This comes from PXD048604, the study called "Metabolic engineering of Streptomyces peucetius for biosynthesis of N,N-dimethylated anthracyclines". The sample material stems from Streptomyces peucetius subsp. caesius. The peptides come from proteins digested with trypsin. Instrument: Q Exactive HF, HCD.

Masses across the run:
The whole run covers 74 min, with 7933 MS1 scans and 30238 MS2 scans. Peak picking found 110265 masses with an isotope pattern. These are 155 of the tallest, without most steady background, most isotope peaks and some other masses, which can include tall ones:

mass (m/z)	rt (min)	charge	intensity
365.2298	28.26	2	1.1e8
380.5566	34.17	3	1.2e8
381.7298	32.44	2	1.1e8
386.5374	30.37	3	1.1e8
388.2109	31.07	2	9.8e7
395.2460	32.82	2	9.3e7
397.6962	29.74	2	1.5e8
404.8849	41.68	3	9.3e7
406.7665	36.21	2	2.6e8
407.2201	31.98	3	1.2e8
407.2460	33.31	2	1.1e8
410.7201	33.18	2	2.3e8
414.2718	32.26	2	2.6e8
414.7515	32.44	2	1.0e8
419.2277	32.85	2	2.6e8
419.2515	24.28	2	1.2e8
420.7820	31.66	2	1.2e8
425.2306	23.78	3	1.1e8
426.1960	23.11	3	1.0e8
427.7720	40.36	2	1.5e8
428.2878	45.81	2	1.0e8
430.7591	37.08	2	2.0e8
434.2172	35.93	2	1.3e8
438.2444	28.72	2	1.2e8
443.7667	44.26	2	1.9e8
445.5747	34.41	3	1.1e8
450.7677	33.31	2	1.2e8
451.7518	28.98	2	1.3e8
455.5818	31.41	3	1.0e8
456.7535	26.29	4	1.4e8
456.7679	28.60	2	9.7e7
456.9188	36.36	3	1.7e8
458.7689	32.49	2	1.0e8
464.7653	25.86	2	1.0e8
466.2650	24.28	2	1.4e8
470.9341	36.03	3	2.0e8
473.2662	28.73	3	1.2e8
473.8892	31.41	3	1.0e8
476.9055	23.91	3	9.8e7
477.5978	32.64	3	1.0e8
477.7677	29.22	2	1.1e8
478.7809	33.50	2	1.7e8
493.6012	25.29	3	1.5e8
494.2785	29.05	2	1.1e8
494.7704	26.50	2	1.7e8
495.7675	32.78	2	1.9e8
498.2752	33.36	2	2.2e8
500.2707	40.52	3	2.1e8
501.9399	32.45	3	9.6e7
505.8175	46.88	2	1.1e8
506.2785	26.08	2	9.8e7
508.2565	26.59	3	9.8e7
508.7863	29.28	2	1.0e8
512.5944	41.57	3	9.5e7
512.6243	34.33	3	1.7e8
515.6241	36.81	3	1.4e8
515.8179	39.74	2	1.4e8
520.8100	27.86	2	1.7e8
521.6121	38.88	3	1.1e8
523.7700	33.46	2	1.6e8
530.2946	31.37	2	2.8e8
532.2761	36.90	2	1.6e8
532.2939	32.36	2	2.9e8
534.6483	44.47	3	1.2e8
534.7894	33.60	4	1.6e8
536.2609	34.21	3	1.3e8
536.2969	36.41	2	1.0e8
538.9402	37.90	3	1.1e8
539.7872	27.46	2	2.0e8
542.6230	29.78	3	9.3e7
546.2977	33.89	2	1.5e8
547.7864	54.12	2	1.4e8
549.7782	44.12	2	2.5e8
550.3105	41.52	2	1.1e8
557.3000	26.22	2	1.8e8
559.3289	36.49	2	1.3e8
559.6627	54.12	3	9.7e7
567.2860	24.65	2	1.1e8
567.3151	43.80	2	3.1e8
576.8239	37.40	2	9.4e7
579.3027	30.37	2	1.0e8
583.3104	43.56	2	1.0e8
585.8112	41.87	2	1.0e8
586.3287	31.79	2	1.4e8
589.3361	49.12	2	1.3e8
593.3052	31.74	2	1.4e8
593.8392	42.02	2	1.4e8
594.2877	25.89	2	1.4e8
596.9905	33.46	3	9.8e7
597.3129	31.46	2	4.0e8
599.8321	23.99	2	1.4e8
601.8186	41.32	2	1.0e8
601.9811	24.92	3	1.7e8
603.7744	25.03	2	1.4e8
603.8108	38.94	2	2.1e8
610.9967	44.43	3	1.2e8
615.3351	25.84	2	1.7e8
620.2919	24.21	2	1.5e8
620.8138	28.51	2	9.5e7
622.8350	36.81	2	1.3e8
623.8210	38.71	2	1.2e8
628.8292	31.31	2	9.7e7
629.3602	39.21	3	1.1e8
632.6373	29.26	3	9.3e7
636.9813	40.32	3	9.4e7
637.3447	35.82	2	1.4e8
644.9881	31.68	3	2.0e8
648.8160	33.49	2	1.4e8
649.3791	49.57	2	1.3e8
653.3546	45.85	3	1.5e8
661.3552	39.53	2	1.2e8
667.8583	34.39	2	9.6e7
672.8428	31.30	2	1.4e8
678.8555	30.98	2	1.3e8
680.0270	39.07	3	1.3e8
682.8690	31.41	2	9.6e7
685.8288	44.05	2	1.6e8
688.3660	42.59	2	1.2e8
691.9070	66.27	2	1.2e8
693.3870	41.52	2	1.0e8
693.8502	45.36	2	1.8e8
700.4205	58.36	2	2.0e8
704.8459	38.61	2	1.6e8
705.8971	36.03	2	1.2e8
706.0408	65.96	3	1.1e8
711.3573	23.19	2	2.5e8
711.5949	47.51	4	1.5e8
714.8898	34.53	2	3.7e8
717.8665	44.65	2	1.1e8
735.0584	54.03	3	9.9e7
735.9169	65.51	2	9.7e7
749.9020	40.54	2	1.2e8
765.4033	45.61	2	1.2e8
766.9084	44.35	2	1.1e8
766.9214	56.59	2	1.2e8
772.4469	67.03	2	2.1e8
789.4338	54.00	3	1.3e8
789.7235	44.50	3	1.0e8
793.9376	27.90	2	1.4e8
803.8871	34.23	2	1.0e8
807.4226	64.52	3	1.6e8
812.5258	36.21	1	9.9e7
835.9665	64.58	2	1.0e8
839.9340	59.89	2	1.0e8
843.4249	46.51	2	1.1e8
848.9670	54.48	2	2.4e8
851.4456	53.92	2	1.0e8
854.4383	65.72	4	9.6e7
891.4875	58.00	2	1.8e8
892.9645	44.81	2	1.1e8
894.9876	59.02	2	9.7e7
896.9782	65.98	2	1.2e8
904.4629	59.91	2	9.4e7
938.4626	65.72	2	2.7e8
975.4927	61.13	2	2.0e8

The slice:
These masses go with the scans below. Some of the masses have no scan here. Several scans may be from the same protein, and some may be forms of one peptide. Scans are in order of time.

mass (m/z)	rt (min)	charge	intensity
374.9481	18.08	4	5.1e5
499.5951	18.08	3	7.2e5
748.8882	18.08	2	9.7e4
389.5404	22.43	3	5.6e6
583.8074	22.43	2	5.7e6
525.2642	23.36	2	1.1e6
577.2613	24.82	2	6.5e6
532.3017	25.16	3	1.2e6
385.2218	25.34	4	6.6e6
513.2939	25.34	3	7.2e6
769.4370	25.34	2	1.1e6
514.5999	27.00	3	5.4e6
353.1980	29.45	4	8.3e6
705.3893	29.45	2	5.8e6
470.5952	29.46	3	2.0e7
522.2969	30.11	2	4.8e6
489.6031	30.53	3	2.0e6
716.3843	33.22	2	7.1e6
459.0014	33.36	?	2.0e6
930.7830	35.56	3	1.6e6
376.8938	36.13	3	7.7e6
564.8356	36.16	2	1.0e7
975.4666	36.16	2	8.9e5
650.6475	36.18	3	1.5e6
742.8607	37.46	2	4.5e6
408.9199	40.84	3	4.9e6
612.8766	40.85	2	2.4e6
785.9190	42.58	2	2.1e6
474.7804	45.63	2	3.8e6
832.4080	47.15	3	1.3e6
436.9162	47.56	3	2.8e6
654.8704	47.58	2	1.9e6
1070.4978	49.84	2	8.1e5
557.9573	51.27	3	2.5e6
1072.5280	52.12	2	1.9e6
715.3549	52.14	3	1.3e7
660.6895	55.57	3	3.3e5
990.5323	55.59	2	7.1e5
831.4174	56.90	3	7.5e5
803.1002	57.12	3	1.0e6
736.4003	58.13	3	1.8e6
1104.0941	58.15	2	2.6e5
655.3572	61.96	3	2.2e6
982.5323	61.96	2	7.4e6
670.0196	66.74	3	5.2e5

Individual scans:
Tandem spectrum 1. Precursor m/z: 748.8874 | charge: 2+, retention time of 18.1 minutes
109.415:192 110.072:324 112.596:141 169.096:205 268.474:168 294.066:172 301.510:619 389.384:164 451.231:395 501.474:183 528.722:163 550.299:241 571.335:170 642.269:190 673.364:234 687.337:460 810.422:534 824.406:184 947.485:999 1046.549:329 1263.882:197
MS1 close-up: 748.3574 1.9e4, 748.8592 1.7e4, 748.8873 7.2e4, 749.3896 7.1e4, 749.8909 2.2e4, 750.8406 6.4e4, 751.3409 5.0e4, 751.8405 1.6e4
Fragment matches: 110.072 [imm. H] | 451.231 [b4] | 550.299 [b5] | 673.364 [y7] | 810.422 [y8] | 947.485 [y9] | 1046.549 [y10]
Putative IDs:
#1 AELHVHHVGSASPR	90%
Source protein: Adenosine deaminase (OGH68_26735, A0ABY6ICG8)

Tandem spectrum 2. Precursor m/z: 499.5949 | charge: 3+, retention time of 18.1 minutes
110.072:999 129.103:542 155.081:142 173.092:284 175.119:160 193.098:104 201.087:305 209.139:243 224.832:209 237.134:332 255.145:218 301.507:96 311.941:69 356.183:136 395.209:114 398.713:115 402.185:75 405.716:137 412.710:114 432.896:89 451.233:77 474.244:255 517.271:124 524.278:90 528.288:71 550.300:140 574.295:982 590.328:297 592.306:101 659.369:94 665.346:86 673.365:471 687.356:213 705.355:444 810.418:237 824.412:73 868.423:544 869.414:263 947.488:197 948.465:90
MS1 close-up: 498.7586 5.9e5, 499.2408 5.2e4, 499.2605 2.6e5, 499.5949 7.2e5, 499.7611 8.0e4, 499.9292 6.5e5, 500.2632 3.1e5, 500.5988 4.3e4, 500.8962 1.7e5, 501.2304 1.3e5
Same neutral mass as scan 1, at another charge and at about the same time. Recurring here: scan 1's b4, b5, y7, y8 and y9.
Fragment matches: 110.072 [imm. H] | 173.092 [a2] | 175.119 [y1] | 201.087 [b2] | 209.139 [internal HV-CO] | 237.134 [internal HV] | 255.145 [y2-NH3] | 395.209 [y11³⁺] | 405.716 [y8²⁺] | 412.710 [b7²⁺] | 451.233 [b4] | 474.244 [y9²⁺] | 517.271 [y5] | 550.300 [b5] | 574.295 [y6] | 592.306 [y11²⁺] | 673.365 [y7] | 687.356 [b6] | 810.418 [y8] | 824.412 [b7] | 947.488 [y9]
Putative IDs:
#1 AELHVHHVGSASPR	99%
Source protein: Adenosine deaminase (OGH68_26735, A0ABY6ICG8)

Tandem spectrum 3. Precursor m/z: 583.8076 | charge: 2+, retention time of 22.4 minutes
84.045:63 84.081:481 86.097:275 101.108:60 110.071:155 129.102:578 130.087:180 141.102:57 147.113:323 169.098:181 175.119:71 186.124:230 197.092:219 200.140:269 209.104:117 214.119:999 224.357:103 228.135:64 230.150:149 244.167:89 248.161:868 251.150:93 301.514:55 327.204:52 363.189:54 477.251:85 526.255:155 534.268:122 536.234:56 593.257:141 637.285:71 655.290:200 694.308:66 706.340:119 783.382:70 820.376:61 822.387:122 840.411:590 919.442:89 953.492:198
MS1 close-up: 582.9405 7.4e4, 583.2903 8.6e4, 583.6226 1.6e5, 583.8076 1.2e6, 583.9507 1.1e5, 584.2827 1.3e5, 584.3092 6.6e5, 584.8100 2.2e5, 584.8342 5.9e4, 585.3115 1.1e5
Fragment matches: 84.045 [imm. E-H2O] | 84.081 [imm. K-NH3] | 86.097 [imm. L/I] | 101.108 [imm. K] | 129.102 [y1-H2O] | 130.087 [y1-NH3] | 147.113 [y1] | 186.124 [a2] | 197.092 [b2-NH3] | 200.140 [internal NI-CO] | 214.119 [b2] | 228.135 [internal NI] | 230.150 [y2-H2O] | 248.161 [y2] | 327.204 [b3] | 363.189 [y3] | 477.251 [y8²⁺] | 526.255 [y4] | 534.268 [y9²⁺] | 536.234 [internal KEYD] | 637.285 [y5-H2O] | 655.290 [y5] | 783.382 [y6] | 822.387 [y7-H2O] | 840.411 [y7] | 919.442 [b8] | 953.492 [y8]
Putative IDs:
#1 VNIGKEYDTK	99%
Source protein: Substrate-binding domain-containing protein (OGH68_29060, A0ABY6IDM4)

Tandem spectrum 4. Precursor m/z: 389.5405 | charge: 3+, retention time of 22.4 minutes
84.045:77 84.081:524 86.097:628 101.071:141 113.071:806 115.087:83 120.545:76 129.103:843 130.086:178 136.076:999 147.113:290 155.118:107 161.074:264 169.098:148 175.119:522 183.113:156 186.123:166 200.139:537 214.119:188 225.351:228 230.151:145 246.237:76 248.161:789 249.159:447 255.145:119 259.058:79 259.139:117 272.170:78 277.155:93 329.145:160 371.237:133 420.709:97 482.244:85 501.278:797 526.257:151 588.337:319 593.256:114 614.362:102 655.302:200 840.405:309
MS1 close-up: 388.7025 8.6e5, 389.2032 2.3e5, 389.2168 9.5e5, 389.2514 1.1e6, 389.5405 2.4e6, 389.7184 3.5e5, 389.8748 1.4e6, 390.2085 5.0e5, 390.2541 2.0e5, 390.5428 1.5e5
Same neutral mass as scan 3, at another charge and at about the same time. Shared peaks include that scan's b2, y1, y2, y4, y5 and y7.
Fragment matches: 84.045 [imm. E-H2O] | 84.081 [imm. K-NH3] | 86.097 [imm. L/I] | 129.103 [y1-H2O] | 130.086 [y1-NH3] | 136.076 [imm. Y] | 147.113 [y1] | 186.123 [a2] | 214.119 [b2] | 230.151 [y2-H2O] | 248.161 [y2] | 420.709 [y7²⁺] | 526.257 [y4] | 655.302 [y5] | 840.405 [y7]
Putative IDs:
#1 VNIGKEYDTK	99%
Source protein: Substrate-binding domain-containing protein (OGH68_29060, A0ABY6IDM4)

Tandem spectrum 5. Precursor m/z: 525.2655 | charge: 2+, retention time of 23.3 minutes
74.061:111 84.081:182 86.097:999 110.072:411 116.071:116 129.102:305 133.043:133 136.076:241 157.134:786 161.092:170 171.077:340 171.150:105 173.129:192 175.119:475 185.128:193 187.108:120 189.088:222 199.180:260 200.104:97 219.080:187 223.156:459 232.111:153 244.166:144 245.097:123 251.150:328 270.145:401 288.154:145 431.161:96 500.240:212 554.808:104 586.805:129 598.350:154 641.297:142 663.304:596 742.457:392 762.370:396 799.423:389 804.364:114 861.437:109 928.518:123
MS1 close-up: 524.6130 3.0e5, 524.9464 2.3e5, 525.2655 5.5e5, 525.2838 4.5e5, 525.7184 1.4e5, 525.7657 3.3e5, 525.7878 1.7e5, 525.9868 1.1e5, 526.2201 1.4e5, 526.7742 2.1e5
Fragment matches: 74.061 [a1] | 110.072 [imm. H] | 136.076 [imm. Y] | 161.092 [a2] | 171.077 [b2-H2O] | 175.119 [y1] | 189.088 [b2] | 270.145 [b3-H2O] | 288.154 [b3] | 500.240 [y4] | 663.304 [y5] | 762.370 [y6] | 861.437 [y7]
Putative IDs:
#1 TSVVYGHMR	99%

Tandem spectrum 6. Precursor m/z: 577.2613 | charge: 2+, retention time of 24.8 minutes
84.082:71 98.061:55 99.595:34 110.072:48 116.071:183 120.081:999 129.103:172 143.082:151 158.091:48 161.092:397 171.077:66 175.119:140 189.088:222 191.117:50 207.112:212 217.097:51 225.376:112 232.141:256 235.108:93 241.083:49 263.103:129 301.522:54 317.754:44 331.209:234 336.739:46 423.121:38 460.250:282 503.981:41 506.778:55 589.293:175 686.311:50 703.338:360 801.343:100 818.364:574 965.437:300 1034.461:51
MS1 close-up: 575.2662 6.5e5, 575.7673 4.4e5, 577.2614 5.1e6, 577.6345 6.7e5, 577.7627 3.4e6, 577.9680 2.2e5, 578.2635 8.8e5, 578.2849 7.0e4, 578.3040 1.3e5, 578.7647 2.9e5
Fragment matches: 120.081 [imm. F] | 158.091 [y1-NH3] | 161.092 [a2] | 171.077 [b2-H2O] | 175.119 [y1] | 189.088 [b2] | 207.112 [internal SF-CO] | 217.097 [internal SF-H2O] | 232.141 [y2] | 235.108 [internal SF] | 263.103 [internal FD] | 331.209 [y3] | 460.250 [y4] | 589.293 [y5] | 686.311 [y6-NH3] | 703.338 [y6] | 801.343 [y7-NH3] | 818.364 [y7] | 965.437 [y8] | 1034.461 [y9-H2O]
Putative IDs:
#1 TSFDNEEVGR	99%
Source protein: Substrate-binding domain-containing protein (OGH68_29060, A0ABY6IDM4)

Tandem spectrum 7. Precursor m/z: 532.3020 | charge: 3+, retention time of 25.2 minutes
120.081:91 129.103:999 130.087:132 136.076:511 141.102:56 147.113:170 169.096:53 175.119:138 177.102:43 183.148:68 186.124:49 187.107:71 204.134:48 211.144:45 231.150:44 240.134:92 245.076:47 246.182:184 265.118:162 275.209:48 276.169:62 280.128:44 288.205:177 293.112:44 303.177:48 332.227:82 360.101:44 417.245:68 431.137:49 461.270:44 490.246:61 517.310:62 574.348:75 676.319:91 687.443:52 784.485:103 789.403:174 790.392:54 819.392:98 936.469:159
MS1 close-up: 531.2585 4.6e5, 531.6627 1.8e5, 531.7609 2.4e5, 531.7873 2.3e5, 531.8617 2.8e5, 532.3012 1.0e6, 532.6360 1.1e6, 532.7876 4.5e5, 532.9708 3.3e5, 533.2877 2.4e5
Fragment matches: 120.081 [imm. F] | 129.103 [y1-H2O] | 130.087 [y1-NH3] | 136.076 [imm. Y] | 147.113 [y1] | 265.118 [a2] | 293.112 [b2] | 332.227 [y2] | 461.270 [y3] | 574.348 [y4] | 687.443 [y5] | 784.485 [y6]
Putative IDs:
#1 YEKFDKPLIEK(+57.02)K	65%
#2 YEKFDKPLIE(+57.02)KK	10%
#3 anything else	25%
The doubt is over which residue is modified.
Source protein: Substrate-binding domain-containing protein (OGH68_29060, A0ABY6IDM4), if the peptide is right

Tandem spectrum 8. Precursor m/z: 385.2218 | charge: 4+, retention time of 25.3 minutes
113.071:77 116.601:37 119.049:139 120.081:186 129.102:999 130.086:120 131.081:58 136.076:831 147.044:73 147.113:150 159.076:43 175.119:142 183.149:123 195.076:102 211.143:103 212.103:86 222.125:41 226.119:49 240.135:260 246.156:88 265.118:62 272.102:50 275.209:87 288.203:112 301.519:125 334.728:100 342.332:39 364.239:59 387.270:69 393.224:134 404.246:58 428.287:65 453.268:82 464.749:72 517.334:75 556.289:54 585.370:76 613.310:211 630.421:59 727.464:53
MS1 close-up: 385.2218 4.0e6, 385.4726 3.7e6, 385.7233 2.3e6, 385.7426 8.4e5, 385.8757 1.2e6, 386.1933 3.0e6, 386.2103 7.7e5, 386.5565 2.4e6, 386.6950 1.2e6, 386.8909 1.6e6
Fragment matches: 120.081 [imm. F] | 129.102 [y1-H2O] | 130.086 [y1-NH3] | 136.076 [imm. Y] | 147.113 [y1] | 265.118 [a2] | 275.209 [y2] | 364.239 [y6²⁺] | 404.246 [y3] | 428.287 [y7²⁺] | 453.268 [internal PLIE] | 517.334 [y4] | 630.421 [y5] | 727.464 [y6]
Putative IDs:
#1 YEKFDKPLIEKK	99%
Source protein: Substrate-binding domain-containing protein (OGH68_29060, A0ABY6IDM4)

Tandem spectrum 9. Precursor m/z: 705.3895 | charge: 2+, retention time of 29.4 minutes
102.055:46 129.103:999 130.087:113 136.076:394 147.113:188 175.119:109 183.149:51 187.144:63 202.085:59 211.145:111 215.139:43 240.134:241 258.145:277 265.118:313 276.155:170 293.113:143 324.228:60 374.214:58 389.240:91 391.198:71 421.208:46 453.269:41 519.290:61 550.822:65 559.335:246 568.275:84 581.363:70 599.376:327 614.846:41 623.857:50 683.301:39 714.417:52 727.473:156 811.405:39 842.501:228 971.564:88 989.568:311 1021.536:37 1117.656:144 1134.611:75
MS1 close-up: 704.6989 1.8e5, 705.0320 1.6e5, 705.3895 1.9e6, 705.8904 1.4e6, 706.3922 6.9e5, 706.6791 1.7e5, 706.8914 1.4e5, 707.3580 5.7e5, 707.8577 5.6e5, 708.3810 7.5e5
Against scan 8, the neutral mass is about 128.09 Da lighter. Shared peaks include that scan's y1. Shifted by that mass: that scan's y3 to 276.155 (y2 here), y4 to 389.240 (y3 here), y6 to 599.376 (y5 here).
Fragment matches: 102.055 [imm. E] | 129.103 [y1-H2O] | 130.087 [y1-NH3] | 136.076 [imm. Y] | 147.113 [y1] | 183.149 [internal PL-CO] | 211.145 [internal PL] | 258.145 [y2-H2O] | 265.118 [a2] | 276.155 [y2] | 293.113 [b2] | 324.228 [internal PLI] | 389.240 [y3] | 391.198 [internal KFD] | 421.208 [b3] | 453.269 [internal PLIE] | 519.290 [internal KFDK] | 550.822 [y9-NH3²⁺] | 559.335 [y9²⁺] | 568.275 [b4] | 581.363 [y5-H2O] | 599.376 [y5] | 614.846 [y10-H2O²⁺] | 623.857 [y10²⁺] | 683.301 [b5] | 727.473 [y6] | 811.405 [b6] | 842.501 [y7] | 971.564 [y8-H2O] | 989.568 [y8] | 1021.536 [b8] | 1117.656 [y9] | 1134.611 [b9]
Putative IDs:
#1 YEKFDKPLIEK	99%
Source protein: Substrate-binding domain-containing protein (OGH68_29060, A0ABY6IDM4)

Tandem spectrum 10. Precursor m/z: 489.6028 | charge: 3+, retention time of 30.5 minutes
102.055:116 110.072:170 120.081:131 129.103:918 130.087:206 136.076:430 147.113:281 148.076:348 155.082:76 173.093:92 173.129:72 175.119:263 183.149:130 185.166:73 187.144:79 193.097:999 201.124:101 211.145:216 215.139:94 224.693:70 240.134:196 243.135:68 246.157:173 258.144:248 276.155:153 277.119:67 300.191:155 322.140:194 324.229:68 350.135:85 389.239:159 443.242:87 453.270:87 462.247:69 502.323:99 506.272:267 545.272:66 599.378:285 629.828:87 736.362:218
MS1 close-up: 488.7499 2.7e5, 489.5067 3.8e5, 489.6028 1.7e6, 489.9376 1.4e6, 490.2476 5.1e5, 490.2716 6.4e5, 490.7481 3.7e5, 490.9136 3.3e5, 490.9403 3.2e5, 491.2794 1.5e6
Against scan 9, this peptide measures about 57.02 Da heavier. The peaks in common include scan 9's y1, y2, y3 and y5. Moved by the same mass: that scan's b2 to 350.135.
Fragment matches: 102.055 [imm. E] | 120.081 [imm. F] | 129.103 [y1-H2O] | 130.087 [y1-NH3] | 136.076 [imm. Y] | 147.113 [y1] | 183.149 [internal PL-CO] | 193.097 [a1] | 211.145 [internal PL] | 215.139 [internal IE-CO] | 243.135 [internal IE] | 258.144 [y2-H2O] | 276.155 [y2] | 300.191 [y5²⁺] | 322.140 [a2] | 324.229 [internal PLI] | 350.135 [b2] | 389.239 [y3] | 453.270 [internal PLIE] | 502.323 [y4] | 599.378 [y5]
Putative IDs:
#1 (+57.02)-YEKFDKPLIEK	60%
#2 YE(+57.02)KFDKPLIEK	5%
#3 anything else	35%
The doubt is over which residue is modified.
Source protein: Substrate-binding domain-containing protein (OGH68_29060, A0ABY6IDM4), if the peptide is right

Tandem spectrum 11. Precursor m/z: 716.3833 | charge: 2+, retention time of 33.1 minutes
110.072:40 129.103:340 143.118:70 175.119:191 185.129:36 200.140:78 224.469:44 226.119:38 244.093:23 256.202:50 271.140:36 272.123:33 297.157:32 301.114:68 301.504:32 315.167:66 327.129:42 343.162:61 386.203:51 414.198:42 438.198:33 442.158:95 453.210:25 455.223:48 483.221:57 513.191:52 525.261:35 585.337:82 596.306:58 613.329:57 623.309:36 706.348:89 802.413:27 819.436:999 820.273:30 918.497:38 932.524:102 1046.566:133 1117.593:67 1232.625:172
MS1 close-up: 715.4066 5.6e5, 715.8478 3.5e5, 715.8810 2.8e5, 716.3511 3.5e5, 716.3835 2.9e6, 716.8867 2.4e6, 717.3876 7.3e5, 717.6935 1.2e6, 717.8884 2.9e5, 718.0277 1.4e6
Fragment matches: none
Putative IDs: no confident match

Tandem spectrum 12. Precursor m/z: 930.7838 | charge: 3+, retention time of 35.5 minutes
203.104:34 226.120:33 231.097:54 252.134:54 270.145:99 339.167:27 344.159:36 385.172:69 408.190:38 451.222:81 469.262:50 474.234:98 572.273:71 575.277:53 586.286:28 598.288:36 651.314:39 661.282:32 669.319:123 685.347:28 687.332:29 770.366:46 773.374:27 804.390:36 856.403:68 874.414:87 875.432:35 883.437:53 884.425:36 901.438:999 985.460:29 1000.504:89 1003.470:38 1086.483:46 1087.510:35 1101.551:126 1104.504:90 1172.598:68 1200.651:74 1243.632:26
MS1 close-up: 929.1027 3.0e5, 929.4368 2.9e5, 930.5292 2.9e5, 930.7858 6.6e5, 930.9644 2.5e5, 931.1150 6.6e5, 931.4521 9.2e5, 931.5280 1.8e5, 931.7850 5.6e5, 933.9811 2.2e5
Fragment matches: 203.104 [a2] | 231.097 [b2] | 252.134 [internal PAT-H2O] | 270.145 [internal PAT] | 385.172 [internal PATD] | 451.222 [y8²⁺] | 474.234 [y4] | 575.277 [y5] | 804.390 [y7] | 883.437 [y8-H2O] | 901.438 [y8] | 985.460 [b10-H2O] | 1000.504 [y9] | 1003.470 [b10] | 1086.483 [b11-H2O] | 1101.551 [y10] | 1104.504 [b11] | 1172.598 [y11] | 1243.632 [y12]
Putative IDs:
#1 TEPATDTSSLTPATSSAATVPTQTPSDR	90%

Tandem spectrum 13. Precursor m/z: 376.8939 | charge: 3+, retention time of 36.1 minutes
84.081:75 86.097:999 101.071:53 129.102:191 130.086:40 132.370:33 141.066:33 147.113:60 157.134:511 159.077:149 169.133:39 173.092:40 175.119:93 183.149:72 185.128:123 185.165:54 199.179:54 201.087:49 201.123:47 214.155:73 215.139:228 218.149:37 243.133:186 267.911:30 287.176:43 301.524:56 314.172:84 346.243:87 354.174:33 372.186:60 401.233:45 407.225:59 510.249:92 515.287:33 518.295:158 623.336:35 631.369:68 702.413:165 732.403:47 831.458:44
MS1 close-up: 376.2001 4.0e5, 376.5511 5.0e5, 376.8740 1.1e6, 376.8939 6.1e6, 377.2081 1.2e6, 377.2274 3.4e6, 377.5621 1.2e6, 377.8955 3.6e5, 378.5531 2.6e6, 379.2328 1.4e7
Fragment matches: 84.081 [imm. K-NH3] | 86.097 [imm. L/I] | 129.102 [y1-H2O] | 130.086 [y1-NH3] | 147.113 [y1] | 157.134 [a2] | 173.092 [internal EA-CO] | 185.128 [b2] | 201.087 [internal EA] | 201.123 [y2-NH3] | 215.139 [internal LE-CO] | 218.149 [y2] | 243.133 [internal LE] | 314.172 [internal LEA] | 346.243 [y3] | 372.186 [internal GDKA] | 407.225 [y8-H2O²⁺] | 518.295 [y5] | 631.369 [y6] | 702.413 [y7] | 831.458 [y8]
Putative IDs:
#1 ALLEALGDKAK	99%
Source protein: Substrate-binding domain-containing protein (OGH68_29060, A0ABY6IDM4)

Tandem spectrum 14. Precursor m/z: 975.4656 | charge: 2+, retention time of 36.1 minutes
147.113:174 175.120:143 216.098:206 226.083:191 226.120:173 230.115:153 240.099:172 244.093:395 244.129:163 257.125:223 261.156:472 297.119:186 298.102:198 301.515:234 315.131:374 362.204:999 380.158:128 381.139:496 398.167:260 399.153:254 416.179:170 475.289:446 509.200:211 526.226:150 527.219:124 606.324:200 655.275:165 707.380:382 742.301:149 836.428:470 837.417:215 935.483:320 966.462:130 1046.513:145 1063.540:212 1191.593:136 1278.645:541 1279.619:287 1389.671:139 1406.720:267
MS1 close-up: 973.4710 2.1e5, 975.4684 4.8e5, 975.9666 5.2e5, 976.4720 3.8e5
Fragment matches: 147.113 [y1] | 216.098 [a2] | 226.083 [b2-H2O] | 230.115 [internal TQ] | 244.093 [b2] | 244.129 [y2-NH3] | 257.125 [internal QQ] | 261.156 [y2] | 297.119 [b3-H2O] | 298.102 [b3-NH3] | 315.131 [b3] | 362.204 [y3] | 398.167 [b4-H2O] | 399.153 [b4-NH3] | 416.179 [b4] | 475.289 [y4] | 526.226 [b5-H2O] | 527.219 [b5-NH3] | 606.324 [y5] | 655.275 [b6-NH3] | 707.380 [y6] | 742.301 [b7-NH3] | 836.428 [y7] | 935.483 [y8] | 966.462 [precursor-H2O²⁺] | 1046.513 [y9-NH3] | 1063.540 [y9] | 1191.593 [y10] | 1278.645 [y11] | 1389.671 [y12-NH3] | 1406.720 [y12]
Putative IDs:
#1 QDATQQSQQVETMITNK	99%
Source protein: Substrate-binding domain-containing protein (OGH68_29060, A0ABY6IDM4)

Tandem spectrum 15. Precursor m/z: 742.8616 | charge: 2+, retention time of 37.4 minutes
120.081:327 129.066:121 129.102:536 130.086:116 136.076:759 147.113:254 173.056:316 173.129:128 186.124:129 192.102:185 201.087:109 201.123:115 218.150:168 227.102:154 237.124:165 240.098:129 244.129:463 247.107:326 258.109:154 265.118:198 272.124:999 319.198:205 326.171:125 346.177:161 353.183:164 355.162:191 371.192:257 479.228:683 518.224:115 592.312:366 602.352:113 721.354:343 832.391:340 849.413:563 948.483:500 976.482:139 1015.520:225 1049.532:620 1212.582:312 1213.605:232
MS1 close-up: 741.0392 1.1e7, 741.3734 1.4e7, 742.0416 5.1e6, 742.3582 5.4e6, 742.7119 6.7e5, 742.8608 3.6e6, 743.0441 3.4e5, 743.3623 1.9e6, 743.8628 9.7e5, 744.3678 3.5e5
Fragment matches: 129.102 [y1-H2O] | 130.086 [y1-NH3] | 136.076 [imm. Y] | 147.113 [y1] | 173.056 [b2] | 201.123 [y2-NH3] | 218.150 [y2] | 237.124 [internal YT-CO] | 240.098 [internal QE-H2O] | 244.129 [a3] | 247.107 [internal YT-H2O] | 258.109 [internal QE] | 265.118 [internal YT] | 272.124 [b3] | 319.198 [y3] | 353.183 [internal QEI-H2O] | 371.192 [internal QEI] | 479.228 [y4] | 518.224 [b5-H2O] | 592.312 [y5] | 721.354 [y6] | 832.391 [y7-NH3] | 849.413 [y7] | 948.483 [y8] | 1049.532 [y9] | 1212.582 [y10]
Putative IDs:
#1 DGVYTVQEIC(+57.02)TAK as its M+1 isotope	99%
Source protein: Substrate-binding domain-containing protein (OGH68_29060, A0ABY6IDM4)

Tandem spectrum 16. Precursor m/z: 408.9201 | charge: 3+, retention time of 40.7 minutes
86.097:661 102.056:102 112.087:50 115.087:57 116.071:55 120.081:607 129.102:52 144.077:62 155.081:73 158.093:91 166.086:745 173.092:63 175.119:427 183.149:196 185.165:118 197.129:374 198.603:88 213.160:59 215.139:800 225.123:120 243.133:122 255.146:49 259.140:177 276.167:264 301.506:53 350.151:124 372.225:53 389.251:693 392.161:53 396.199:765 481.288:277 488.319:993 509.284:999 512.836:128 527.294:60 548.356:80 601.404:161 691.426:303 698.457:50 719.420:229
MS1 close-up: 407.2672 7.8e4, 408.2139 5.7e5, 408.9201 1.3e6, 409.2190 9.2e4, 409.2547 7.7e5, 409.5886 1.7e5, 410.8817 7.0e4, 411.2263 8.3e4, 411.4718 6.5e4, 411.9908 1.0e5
Fragment matches: 86.097 [imm. L/I] | 102.056 [a1] | 112.087 [imm. R-NH3] | 158.093 [y1-NH3] | 173.092 [a2] | 175.119 [y1] | 185.165 [internal IV-CO] | 197.129 [internal LT-H2O] | 198.603 [b4-H2O²⁺] | 213.160 [internal IV] | 215.139 [internal LT] | 255.146 [b5-H2O²⁺] | 259.140 [y2-NH3] | 276.167 [y2] | 372.225 [y3-NH3] | 389.251 [y3] | 396.199 [b4-H2O] | 488.319 [y4] | 509.284 [b5-H2O] | 512.836 [y9²⁺] | 527.294 [b5] | 548.356 [y10²⁺] | 601.404 [y5] | 698.457 [y6] | 719.420 [b7-H2O]
Putative IDs:
#1 EAGRLPIVLTR	99%

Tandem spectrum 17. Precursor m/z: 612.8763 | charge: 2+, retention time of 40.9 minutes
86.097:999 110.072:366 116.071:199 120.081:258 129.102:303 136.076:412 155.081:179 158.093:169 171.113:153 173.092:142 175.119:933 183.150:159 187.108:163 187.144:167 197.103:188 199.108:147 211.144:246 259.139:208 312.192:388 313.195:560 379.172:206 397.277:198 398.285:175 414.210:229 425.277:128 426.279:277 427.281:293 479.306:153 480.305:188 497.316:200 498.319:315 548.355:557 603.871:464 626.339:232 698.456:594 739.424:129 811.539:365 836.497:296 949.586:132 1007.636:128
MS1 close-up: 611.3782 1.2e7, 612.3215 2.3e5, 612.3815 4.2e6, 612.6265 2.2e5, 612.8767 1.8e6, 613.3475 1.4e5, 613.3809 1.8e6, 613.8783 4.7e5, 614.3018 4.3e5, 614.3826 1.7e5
The same neutral mass as scan 16, in a different charge state and at about the same time. Recurring here: that scan's y1, y6 and y10²⁺.
Fragment matches: 86.097 [imm. L/I] | 158.093 [y1-NH3] | 173.092 [a2] | 175.119 [y1] | 183.150 [internal LP-CO] | 211.144 [internal LP] | 259.139 [y2-NH3] | 414.210 [b4] | 548.355 [y10²⁺] | 603.871 [precursor-H2O²⁺] | 698.456 [y6] | 811.539 [y7] | 836.497 [b8] | 949.586 [b9] | 1007.636 [y9-NH3]
Putative IDs:
#1 EAGRLPIVLTR	99%

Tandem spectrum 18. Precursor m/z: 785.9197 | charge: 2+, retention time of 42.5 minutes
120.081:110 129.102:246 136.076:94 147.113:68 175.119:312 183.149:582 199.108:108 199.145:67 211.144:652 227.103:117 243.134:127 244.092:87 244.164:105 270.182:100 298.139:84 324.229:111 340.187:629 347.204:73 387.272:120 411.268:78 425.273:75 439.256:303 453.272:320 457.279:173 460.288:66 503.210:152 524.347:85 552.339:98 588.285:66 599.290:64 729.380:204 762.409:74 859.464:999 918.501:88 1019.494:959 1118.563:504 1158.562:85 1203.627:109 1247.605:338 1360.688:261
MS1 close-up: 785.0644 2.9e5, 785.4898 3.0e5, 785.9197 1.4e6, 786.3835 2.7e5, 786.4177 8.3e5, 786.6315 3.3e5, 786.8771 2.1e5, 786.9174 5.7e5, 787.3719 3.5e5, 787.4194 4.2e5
Fragment matches: 175.119 [y1] | 183.149 [a2] | 199.108 [internal PT] | 211.144 [b2] | 243.134 [internal LE] | 324.229 [b3] | 340.187 [internal PLE] | 347.204 [y3] | 425.273 [a4] | 439.256 [internal PLEV] | 453.272 [b4] | 460.288 [y4] | 524.347 [a5] | 552.339 [b5] | 599.290 [internal PLEVC(+57.02)] | 729.380 [y13²⁺] | 762.409 [y7] | 859.464 [y8] | 1019.494 [y9] | 1118.563 [y10] | 1247.605 [y11] | 1360.688 [y12]
Putative IDs:
#1 IPLEVC(+57.02)PTSNIATR	99%
Source protein: Adenosine deaminase (OGH68_26735, A0ABY6ICG8)

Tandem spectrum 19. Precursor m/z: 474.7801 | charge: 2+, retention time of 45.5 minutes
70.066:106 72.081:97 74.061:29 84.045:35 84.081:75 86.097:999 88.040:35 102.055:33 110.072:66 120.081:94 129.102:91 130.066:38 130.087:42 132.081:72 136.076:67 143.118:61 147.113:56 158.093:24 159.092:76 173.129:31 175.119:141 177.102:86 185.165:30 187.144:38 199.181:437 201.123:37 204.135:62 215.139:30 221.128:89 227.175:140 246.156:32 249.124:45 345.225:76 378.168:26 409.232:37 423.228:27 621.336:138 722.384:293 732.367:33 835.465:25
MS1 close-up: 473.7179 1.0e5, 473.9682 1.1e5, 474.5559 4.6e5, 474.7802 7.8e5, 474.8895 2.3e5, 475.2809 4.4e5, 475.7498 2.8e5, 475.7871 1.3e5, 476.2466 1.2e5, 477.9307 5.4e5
Fragment matches: 72.081 [imm. V] | 74.061 [imm. T] | 84.045 [imm. E-H2O] | 86.097 [imm. L/I] | 102.055 [imm. E] | 120.081 [imm. F] | 158.093 [y1-NH3] | 175.119 [y1] | 187.144 [internal LT-CO] | 199.181 [a2] | 215.139 [internal LT] | 221.128 [internal TF-CO] | 227.175 [b2] | 246.156 [y2] | 249.124 [internal TF] | 345.225 [y3] | 378.168 [internal TFE] | 409.232 [y7-H2O²⁺] | 621.336 [y5] | 722.384 [y6] | 835.465 [y7]
Putative IDs:
#1 LLTFEVAR	99%
Source protein: Adenosine deaminase (OGH68_26735, A0ABY6ICG8)

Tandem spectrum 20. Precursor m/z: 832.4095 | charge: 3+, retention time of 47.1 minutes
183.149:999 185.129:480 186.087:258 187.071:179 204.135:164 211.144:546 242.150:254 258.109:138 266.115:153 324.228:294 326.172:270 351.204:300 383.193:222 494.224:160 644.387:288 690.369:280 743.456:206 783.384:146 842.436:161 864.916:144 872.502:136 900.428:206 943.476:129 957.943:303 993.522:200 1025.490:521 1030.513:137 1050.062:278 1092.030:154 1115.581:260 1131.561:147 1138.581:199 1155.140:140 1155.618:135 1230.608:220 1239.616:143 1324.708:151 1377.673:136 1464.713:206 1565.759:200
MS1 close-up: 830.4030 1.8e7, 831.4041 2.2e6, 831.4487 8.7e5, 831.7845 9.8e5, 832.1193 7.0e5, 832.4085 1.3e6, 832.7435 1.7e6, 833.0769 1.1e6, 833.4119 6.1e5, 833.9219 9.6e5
Fragment matches: 185.129 [b2] | 204.135 [y2] | 258.109 [internal AEG] | 326.172 [internal PID] | 383.193 [internal GPID] | 644.387 [y6] | 743.456 [y7] | 783.384 [y14²⁺] | 864.916 [y15²⁺] | 872.502 [y8] | 900.428 [y16²⁺] | 957.943 [y17²⁺] | 1115.581 [y10] | 1230.608 [y11] | 1377.673 [y12] | 1464.713 [y13] | 1565.759 [y14]
Putative IDs:
#1 LAEGPIDAYTSFDNEEVGRVQGK	99%
Source protein: Substrate-binding domain-containing protein (OGH68_29060, A0ABY6IDM4)

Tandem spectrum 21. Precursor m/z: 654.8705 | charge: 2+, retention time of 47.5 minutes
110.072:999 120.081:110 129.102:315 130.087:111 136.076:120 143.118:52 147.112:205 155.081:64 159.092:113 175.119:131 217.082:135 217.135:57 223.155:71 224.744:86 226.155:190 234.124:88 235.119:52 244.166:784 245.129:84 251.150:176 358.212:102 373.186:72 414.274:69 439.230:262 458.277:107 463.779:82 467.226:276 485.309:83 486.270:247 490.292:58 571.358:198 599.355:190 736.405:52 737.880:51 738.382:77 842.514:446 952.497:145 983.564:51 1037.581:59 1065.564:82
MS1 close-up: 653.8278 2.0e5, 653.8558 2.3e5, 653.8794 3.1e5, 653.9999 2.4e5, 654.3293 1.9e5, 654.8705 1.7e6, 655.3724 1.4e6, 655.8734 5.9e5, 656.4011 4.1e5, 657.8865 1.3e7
Fragment matches: 110.072 [imm. H] | 120.081 [imm. F] | 129.102 [y1-H2O] | 130.087 [y1-NH3] | 147.112 [y1] | 217.082 [b2] | 217.135 [internal PF-CO] | 223.155 [internal LH-CO] | 226.155 [y2-H2O] | 235.119 [internal HP] | 244.166 [y2] | 245.129 [internal PF] | 251.150 [internal LH] | 358.212 [internal PFI] | 414.274 [y4] | 439.230 [b8-H2O²⁺] | 467.226 [b4] | 485.309 [y5] | 486.270 [internal PFIAG] | 490.292 [y9²⁺] | 599.355 [internal PFIAGL] | 842.514 [y8] | 952.497 [b9] | 1037.581 [a10] | 1065.564 [b10]
Putative IDs:
#1 TDLHPFIAGLPK	99%
Source protein: Adenosine deaminase (OGH68_26735, A0ABY6ICG8)

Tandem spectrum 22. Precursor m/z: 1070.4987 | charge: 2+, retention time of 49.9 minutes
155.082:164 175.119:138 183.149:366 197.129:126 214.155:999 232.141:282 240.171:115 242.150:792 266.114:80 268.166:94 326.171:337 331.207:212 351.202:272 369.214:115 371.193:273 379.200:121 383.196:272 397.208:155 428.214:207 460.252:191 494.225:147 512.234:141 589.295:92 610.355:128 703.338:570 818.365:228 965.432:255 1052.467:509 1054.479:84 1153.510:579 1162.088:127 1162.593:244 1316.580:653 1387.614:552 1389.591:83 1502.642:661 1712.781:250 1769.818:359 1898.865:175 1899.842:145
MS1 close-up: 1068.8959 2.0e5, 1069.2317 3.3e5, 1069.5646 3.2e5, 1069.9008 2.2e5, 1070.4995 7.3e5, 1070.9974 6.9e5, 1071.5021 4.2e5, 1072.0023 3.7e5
Against scan 6, the neutral mass is about 986.47 Da heavier. Recurring here: scan 6's y1, y2, y3, y4, y5, y6, y7 and y8.
Fragment matches: 155.082 [internal GP] | 175.119 [y1] | 214.155 [a2] | 232.141 [y2] | 242.150 [b2] | 268.166 [internal GPI] | 326.171 [internal PID] | 331.207 [y3] | 371.193 [b3] | 383.196 [internal GPID] | 397.208 [internal EGPI] | 428.214 [b4] | 460.252 [y4] | 589.295 [y5] | 703.338 [y6] | 818.365 [y7] | 965.432 [y8] | 1052.467 [y9] | 1153.510 [y10] | 1316.580 [y11] | 1387.614 [y12] | 1502.642 [y13] | 1712.781 [y15]
Putative IDs:
#1 (+57.02)-LAEGPIDAYTSFDNEEVGR	65%
#2 anything else	35%
Source protein: Substrate-binding domain-containing protein (OGH68_29060, A0ABY6IDM4), if the peptide is right

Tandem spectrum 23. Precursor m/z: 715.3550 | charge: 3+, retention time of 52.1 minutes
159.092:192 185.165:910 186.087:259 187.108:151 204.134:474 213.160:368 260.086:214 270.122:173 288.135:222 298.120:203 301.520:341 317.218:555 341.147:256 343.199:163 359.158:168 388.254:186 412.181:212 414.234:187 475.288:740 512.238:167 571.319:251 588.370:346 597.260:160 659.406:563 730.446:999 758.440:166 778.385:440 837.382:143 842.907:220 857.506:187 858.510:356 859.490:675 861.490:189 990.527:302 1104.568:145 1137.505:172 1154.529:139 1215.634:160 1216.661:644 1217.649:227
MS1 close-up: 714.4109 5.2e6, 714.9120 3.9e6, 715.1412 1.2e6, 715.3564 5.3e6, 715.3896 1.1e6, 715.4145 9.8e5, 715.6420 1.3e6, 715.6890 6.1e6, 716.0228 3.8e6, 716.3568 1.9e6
Fragment matches: 159.092 [imm. W] | 186.087 [internal NA] | 187.108 [y2-NH3] | 204.134 [y2] | 288.135 [a2] | 298.120 [b2-H2O] | 317.218 [y3] | 341.147 [internal PEN] | 343.199 [internal AAIS] | 388.254 [y4] | 412.181 [internal PENA] | 475.288 [y5] | 512.238 [b9-NH3²⁺] | 588.370 [y6] | 597.260 [internal PENANA] | 659.406 [y7] | 730.446 [y8] | 837.382 [b7-H2O] | 859.490 [y9] | 990.527 [y10] | 1104.568 [y11] | 1137.505 [b10-NH3] | 1154.529 [b10]
Putative IDs:
#1 EWKPENANANMEAAISALGK	99%
Source protein: Substrate-binding domain-containing protein (OGH68_29060, A0ABY6IDM4)

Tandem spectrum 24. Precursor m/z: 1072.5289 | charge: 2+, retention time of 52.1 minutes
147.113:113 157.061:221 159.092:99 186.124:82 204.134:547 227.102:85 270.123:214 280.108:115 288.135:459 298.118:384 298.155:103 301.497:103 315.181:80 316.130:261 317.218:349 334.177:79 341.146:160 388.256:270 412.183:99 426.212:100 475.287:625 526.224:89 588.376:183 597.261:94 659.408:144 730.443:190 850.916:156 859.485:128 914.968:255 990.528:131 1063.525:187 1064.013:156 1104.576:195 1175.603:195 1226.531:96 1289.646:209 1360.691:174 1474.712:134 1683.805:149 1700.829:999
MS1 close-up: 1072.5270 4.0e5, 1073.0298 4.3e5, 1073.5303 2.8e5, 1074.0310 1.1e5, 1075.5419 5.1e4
The same neutral mass as scan 23, in a different charge state and at about the same time. The peaks in common include that scan's y4, y5, y6, y7, y8, y9, y10 and y11.
Fragment matches: 147.113 [y1] | 159.092 [imm. W] | 186.124 [y2-H2O] | 204.134 [y2] | 227.102 [internal PE] | 288.135 [a2] | 298.118 [b2-H2O] | 315.181 [internal WK] | 316.130 [b2] | 317.218 [y3] | 341.146 [internal PEN] | 388.256 [y4] | 412.183 [internal PENA] | 426.212 [b3-H2O] | 475.287 [y5] | 526.224 [internal PENAN] | 588.376 [y6] | 597.261 [internal PENANA] | 659.408 [y7] | 730.443 [y8] | 850.916 [y17²⁺] | 859.485 [y9] | 914.968 [y18²⁺] | 990.528 [y10] | 1063.525 [precursor-H2O²⁺] | 1064.013 [precursor-NH3²⁺] | 1104.576 [y11] | 1175.603 [y12] | 1289.646 [y13] | 1360.691 [y14] | 1474.712 [y15] | 1683.805 [y17-NH3] | 1700.829 [y17]
Putative IDs:
#1 EWKPENANANMEAAISALGK	99%
Source protein: Substrate-binding domain-containing protein (OGH68_29060, A0ABY6IDM4)

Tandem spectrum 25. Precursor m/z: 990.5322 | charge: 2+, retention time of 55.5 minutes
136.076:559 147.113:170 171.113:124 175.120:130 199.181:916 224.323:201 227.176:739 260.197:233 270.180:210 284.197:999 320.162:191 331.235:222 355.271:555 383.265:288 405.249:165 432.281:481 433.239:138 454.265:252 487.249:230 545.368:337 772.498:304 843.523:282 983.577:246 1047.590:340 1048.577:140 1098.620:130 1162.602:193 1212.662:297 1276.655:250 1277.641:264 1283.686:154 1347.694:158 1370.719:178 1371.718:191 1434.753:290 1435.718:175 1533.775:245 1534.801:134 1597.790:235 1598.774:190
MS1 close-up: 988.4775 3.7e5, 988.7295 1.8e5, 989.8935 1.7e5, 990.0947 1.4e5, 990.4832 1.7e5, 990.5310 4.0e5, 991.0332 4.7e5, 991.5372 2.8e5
Fragment matches: 136.076 [imm. Y] | 147.113 [y1] | 171.113 [internal IG] | 199.181 [a2] | 227.176 [b2] | 260.197 [y2] | 270.180 [internal IGV] | 284.197 [b3] | 320.162 [internal GVY] | 331.235 [y3] | 355.271 [a4] | 383.265 [b4] | 432.281 [y4] | 545.368 [y5] | 772.498 [y8] | 843.523 [y9] | 1047.590 [y11] | 1098.620 [y12-CH4SO] | 1212.662 [y13-CH4SO] | 1276.655 [y13] | 1347.694 [y14] | 1597.790 [y16]
Putative IDs:
#1 IIGVYSANDGM(+15.99)AGGIITALK	99%
Source protein: Substrate-binding domain-containing protein (OGH68_29060, A0ABY6IDM4)

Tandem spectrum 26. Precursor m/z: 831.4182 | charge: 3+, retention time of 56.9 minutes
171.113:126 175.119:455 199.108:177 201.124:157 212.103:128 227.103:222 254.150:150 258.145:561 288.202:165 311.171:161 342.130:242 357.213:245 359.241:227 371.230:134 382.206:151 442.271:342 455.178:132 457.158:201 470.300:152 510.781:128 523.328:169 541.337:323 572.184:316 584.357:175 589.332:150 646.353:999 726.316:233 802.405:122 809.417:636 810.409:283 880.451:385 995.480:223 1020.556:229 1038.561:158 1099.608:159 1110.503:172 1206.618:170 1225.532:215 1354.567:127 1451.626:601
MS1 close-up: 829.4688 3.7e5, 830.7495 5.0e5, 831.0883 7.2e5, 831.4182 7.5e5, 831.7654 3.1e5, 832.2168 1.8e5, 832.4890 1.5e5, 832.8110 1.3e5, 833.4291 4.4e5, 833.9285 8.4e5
Fragment matches: 171.113 [internal AV] | 175.119 [y1] | 199.108 [internal PE-CO] | 227.103 [internal PE] | 258.145 [b3] | 288.202 [y2] | 342.130 [internal PED] | 357.213 [b4] | 359.241 [y3] | 457.158 [internal PEDD] | 470.300 [b5] | 523.328 [b6-H2O] | 541.337 [b6] | 572.184 [internal PEDDD] | 589.332 [y5] | 646.353 [y6] | 726.316 [y13²⁺] | 809.417 [y7] | 880.451 [y8] | 995.480 [y9] | 1110.503 [y10] | 1225.532 [y11] | 1354.567 [y12] | 1451.626 [y13]
Putative IDs:
#1 SAVVLAVGLGTAPEDDDAYGTEALR as its M+2 isotope	99%

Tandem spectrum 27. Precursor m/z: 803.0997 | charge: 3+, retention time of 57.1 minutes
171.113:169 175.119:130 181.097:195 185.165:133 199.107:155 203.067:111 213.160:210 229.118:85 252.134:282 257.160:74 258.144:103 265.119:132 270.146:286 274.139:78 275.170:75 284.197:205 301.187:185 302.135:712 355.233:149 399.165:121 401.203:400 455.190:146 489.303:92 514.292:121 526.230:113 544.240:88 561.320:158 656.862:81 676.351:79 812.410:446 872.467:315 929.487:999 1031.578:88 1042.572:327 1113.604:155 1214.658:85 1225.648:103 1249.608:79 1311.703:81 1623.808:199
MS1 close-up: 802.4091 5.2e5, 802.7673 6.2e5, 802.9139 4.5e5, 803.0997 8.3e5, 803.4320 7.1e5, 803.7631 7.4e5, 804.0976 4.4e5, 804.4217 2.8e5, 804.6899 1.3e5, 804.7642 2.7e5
Fragment matches: 203.067 [b2] | 257.160 [y2-H2O] | 258.144 [y2-NH3] | 274.139 [a3] | 275.170 [y2] | 284.197 [internal IVA] | 302.135 [b3] | 399.165 [internal PWD] | 401.203 [b4] | 489.303 [y4] | 514.292 [b5] | 812.410 [y14²⁺] | 1031.578 [y9] | 1225.648 [y11] | 1623.808 [y14]
Putative IDs:
#1 SDVVIVAVPWDGHAQTLETLQK as its M+1 isotope	90%

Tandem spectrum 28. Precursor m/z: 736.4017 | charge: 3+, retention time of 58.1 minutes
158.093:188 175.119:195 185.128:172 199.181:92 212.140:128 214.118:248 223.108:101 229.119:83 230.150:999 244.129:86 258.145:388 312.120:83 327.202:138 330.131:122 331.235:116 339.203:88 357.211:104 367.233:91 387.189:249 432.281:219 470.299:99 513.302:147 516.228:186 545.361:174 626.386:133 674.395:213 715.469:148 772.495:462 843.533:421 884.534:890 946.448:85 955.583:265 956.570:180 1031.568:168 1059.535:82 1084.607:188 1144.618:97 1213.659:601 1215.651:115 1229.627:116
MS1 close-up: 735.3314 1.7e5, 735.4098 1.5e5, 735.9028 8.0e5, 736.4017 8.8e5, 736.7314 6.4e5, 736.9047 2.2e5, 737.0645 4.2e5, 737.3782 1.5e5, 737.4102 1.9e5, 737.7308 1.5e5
Against scan 25, this peptide measures about 227.13 Da heavier. Recurring here: scan 25's y3, y4, y5, y8 and y9.
Fragment matches: 244.129 [b2] | 331.235 [y3] | 339.203 [b3-H2O] | 357.211 [b3] | 432.281 [y4] | 470.299 [b4] | 545.361 [y5] | 626.386 [b6] | 715.469 [y7] | 772.495 [y8] | 843.533 [y9] | 956.570 [y10-H2O]
Putative IDs:
#1 DKIIGVYSANDGMAGGIITALK	90%
Source protein: Substrate-binding domain-containing protein (OGH68_29060, A0ABY6IDM4)

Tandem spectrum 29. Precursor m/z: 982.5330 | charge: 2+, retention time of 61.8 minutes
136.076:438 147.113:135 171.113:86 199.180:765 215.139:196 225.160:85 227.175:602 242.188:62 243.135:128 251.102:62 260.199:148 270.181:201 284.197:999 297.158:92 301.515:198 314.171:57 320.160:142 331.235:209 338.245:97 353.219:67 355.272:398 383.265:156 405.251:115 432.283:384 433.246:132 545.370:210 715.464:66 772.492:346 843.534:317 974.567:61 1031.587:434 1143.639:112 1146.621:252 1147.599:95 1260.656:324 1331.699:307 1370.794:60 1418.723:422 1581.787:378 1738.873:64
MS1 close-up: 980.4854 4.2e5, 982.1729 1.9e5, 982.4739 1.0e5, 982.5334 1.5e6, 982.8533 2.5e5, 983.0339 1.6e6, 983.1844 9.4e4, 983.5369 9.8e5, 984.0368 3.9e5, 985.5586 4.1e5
Relative to scan 25, this peptide measures about 16.00 Da lighter. Shared peaks include that scan's b4, y1, y2, y3, y4, y5, y8 and y9. Moved by the same mass: that scan's y11 to 1031.587, y13 to 1260.656, y14 to 1331.699, y16 to 1581.787.
Fragment matches: 136.076 [imm. Y] | 147.113 [y1] | 171.113 [internal IG] | 199.180 [a2] | 215.139 [internal IT] | 227.175 [b2] | 242.188 [y2-H2O] | 251.102 [internal YS] | 260.199 [y2] | 270.181 [internal IGV] | 284.197 [b3] | 320.160 [internal GVY] | 331.235 [y3] | 355.272 [a4] | 383.265 [b4] | 432.283 [y4] | 433.246 [internal IGVY] | 545.370 [y5] | 715.464 [y7] | 772.492 [y8] | 843.534 [y9] | 974.567 [y10] | 1031.587 [y11] | 1146.621 [y12] | 1260.656 [y13] | 1331.699 [y14] | 1418.723 [y15] | 1581.787 [y16]
Putative IDs:
#1 IIGVYSANDGMAGGIITALK	99%
Source protein: Substrate-binding domain-containing protein (OGH68_29060, A0ABY6IDM4)

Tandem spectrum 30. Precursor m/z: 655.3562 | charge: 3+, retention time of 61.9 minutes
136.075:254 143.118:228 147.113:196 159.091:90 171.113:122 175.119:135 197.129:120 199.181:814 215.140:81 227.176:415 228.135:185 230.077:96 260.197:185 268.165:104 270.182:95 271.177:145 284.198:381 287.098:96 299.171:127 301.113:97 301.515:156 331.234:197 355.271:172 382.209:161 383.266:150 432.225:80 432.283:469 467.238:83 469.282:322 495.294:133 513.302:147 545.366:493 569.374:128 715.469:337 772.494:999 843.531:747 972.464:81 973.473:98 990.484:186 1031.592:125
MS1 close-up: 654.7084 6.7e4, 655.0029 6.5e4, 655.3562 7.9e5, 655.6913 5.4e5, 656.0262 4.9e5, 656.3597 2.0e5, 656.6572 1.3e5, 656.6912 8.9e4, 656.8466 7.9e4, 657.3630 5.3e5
The same neutral mass as scan 29, at another charge and at about the same time. The peaks in common include that scan's y2, y3, y4, y5, y7, y8, y9 and y11.
Fragment matches: 136.075 [imm. Y] | 143.118 [internal IG-CO] | 147.113 [y1] | 171.113 [internal IG] | 197.129 [internal IT-H2O] | 199.181 [a2] | 215.140 [internal IT] | 227.176 [b2] | 228.135 [internal GGI] | 230.077 [internal ND] | 260.197 [y2] | 270.182 [internal IGV] | 284.198 [b3] | 287.098 [internal NDG] | 299.171 [internal AGGI] | 301.113 [internal AND] | 331.234 [y3] | 355.271 [a4] | 383.266 [b4] | 432.283 [y4] | 545.366 [y5] | 715.469 [y7] | 772.494 [y8] | 843.531 [y9] | 990.484 [b10] | 1031.592 [y11]
Putative IDs:
#1 IIGVYSANDGMAGGIITALK	99%
Source protein: Substrate-binding domain-containing protein (OGH68_29060, A0ABY6IDM4)

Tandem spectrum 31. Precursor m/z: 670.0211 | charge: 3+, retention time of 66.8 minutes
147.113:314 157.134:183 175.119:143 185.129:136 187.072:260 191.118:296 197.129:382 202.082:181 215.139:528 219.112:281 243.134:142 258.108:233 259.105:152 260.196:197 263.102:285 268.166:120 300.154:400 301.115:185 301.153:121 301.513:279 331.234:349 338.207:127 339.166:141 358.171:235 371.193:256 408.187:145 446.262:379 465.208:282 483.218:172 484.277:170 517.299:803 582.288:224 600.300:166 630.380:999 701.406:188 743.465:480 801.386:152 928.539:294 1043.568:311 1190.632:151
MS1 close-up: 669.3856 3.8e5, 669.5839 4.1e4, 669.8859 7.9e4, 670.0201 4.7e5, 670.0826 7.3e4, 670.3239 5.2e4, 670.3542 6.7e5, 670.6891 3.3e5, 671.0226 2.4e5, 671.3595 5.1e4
Fragment matches: 147.113 [y1] | 157.134 [internal LA-CO] | 185.129 [internal LA] | 187.072 [internal AD] | 191.118 [internal FA-CO] | 202.082 [internal NS] | 215.139 [a2] | 219.112 [internal FA] | 243.134 [b2] | 258.108 [internal ADA] | 259.105 [internal NSG] | 260.196 [y2] | 263.102 [internal FD] | 300.154 [internal LAD] | 301.115 [internal DGQ] | 331.234 [y3] | 339.166 [b3-H2O] | 358.171 [internal NSGV] | 371.193 [internal LADA] | 446.262 [y4] | 483.218 [b5-H2O] | 517.299 [y5] | 582.288 [b6-H2O] | 600.300 [b6] | 630.380 [y6] | 743.465 [y7] | 801.386 [b8-NH3] | 928.539 [y9] | 1043.568 [y10] | 1190.632 [y11]
Putative IDs:
#1 EINSGVFAFDGQLLADALK	99%

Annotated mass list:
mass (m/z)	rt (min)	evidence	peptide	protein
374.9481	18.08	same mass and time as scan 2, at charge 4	AELHVHHVGSASPR	Adenosine deaminase (A0ABY6ICG8)
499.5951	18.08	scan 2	AELHVHHVGSASPR	Adenosine deaminase (A0ABY6ICG8)
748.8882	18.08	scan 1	AELHVHHVGSASPR	Adenosine deaminase (A0ABY6ICG8)
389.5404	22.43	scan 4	VNIGKEYDTK	Substrate-binding domain-containing protein (A0ABY6IDM4)
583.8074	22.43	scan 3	VNIGKEYDTK	Substrate-binding domain-containing protein (A0ABY6IDM4)
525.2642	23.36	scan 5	TSVVYGHMR	-
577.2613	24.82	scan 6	TSFDNEEVGR	Substrate-binding domain-containing protein (A0ABY6IDM4)
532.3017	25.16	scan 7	YEKFDKPLIEK(+57.02)K (uncertain)	Substrate-binding domain-containing protein (A0ABY6IDM4), if the peptide is right
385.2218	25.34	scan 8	YEKFDKPLIEKK	Substrate-binding domain-containing protein (A0ABY6IDM4)
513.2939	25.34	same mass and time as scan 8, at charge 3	YEKFDKPLIEKK	Substrate-binding domain-containing protein (A0ABY6IDM4)
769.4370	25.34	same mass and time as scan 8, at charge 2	YEKFDKPLIEKK	Substrate-binding domain-containing protein (A0ABY6IDM4)
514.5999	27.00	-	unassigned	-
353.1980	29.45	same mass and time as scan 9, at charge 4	YEKFDKPLIEK	Substrate-binding domain-containing protein (A0ABY6IDM4)
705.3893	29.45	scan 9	YEKFDKPLIEK	Substrate-binding domain-containing protein (A0ABY6IDM4)
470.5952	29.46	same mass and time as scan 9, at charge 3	YEKFDKPLIEK	Substrate-binding domain-containing protein (A0ABY6IDM4)
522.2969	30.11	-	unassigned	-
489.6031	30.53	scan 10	(+57.02)-YEKFDKPLIEK (uncertain)	Substrate-binding domain-containing protein (A0ABY6IDM4), if the peptide is right
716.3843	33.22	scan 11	unassigned	-
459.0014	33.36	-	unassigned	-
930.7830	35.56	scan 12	TEPATDTSSLTPATSSAATVPTQTPSDR	-
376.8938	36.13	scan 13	ALLEALGDKAK	Substrate-binding domain-containing protein (A0ABY6IDM4)
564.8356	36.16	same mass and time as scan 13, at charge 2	ALLEALGDKAK	Substrate-binding domain-containing protein (A0ABY6IDM4)
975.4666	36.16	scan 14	QDATQQSQQVETMITNK	Substrate-binding domain-containing protein (A0ABY6IDM4)
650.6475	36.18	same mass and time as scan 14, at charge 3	QDATQQSQQVETMITNK	Substrate-binding domain-containing protein (A0ABY6IDM4)
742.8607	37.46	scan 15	DGVYTVQEIC(+57.02)TAK as its M+1 isotope	Substrate-binding domain-containing protein (A0ABY6IDM4)
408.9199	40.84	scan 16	EAGRLPIVLTR	-
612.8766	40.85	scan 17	EAGRLPIVLTR	-
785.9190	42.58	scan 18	IPLEVC(+57.02)PTSNIATR	Adenosine deaminase (A0ABY6ICG8)
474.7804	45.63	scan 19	LLTFEVAR	Adenosine deaminase (A0ABY6ICG8)
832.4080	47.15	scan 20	LAEGPIDAYTSFDNEEVGRVQGK	Substrate-binding domain-containing protein (A0ABY6IDM4)
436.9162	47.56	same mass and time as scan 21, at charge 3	TDLHPFIAGLPK	Adenosine deaminase (A0ABY6ICG8)
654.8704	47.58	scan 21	TDLHPFIAGLPK	Adenosine deaminase (A0ABY6ICG8)
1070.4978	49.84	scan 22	(+57.02)-LAEGPIDAYTSFDNEEVGR (uncertain)	Substrate-binding domain-containing protein (A0ABY6IDM4), if the peptide is right
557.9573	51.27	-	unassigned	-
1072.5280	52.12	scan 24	EWKPENANANMEAAISALGK	Substrate-binding domain-containing protein (A0ABY6IDM4)
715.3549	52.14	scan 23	EWKPENANANMEAAISALGK	Substrate-binding domain-containing protein (A0ABY6IDM4)
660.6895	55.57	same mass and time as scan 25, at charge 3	IIGVYSANDGM(+15.99)AGGIITALK	Substrate-binding domain-containing protein (A0ABY6IDM4)
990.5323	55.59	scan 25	IIGVYSANDGM(+15.99)AGGIITALK	Substrate-binding domain-containing protein (A0ABY6IDM4)
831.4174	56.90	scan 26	SAVVLAVGLGTAPEDDDAYGTEALR as its M+2 isotope	-
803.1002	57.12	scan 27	SDVVIVAVPWDGHAQTLETLQK as its M+1 isotope	-
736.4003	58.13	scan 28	DKIIGVYSANDGMAGGIITALK	Substrate-binding domain-containing protein (A0ABY6IDM4)
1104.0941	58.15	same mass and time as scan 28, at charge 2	DKIIGVYSANDGMAGGIITALK	Substrate-binding domain-containing protein (A0ABY6IDM4)
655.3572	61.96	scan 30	IIGVYSANDGMAGGIITALK	Substrate-binding domain-containing protein (A0ABY6IDM4)
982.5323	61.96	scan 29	IIGVYSANDGMAGGIITALK	Substrate-binding domain-containing protein (A0ABY6IDM4)
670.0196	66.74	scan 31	EINSGVFAFDGQLLADALK	-

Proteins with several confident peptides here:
- Scans 1, 2, 18, 19 and 21: 4 peptides of Adenosine deaminase (OGH68_26735, A0ABY6ICG8). These scans cover residues 2-27, 79-86 and 241-254 of its 341 residues.
- Scans 3, 4, 6, 8, 9, 13, 14, 15, 20, 23, 24, 25, 28, 29 and 30: 11 peptides of Substrate-binding domain-containing protein (OGH68_29060, A0ABY6IDM4). These scans cover residues 59-70, 88-104, 138-171, 202-253 and 347-359 of its 370 residues. Scans 7, 10 and 22 may belong here too.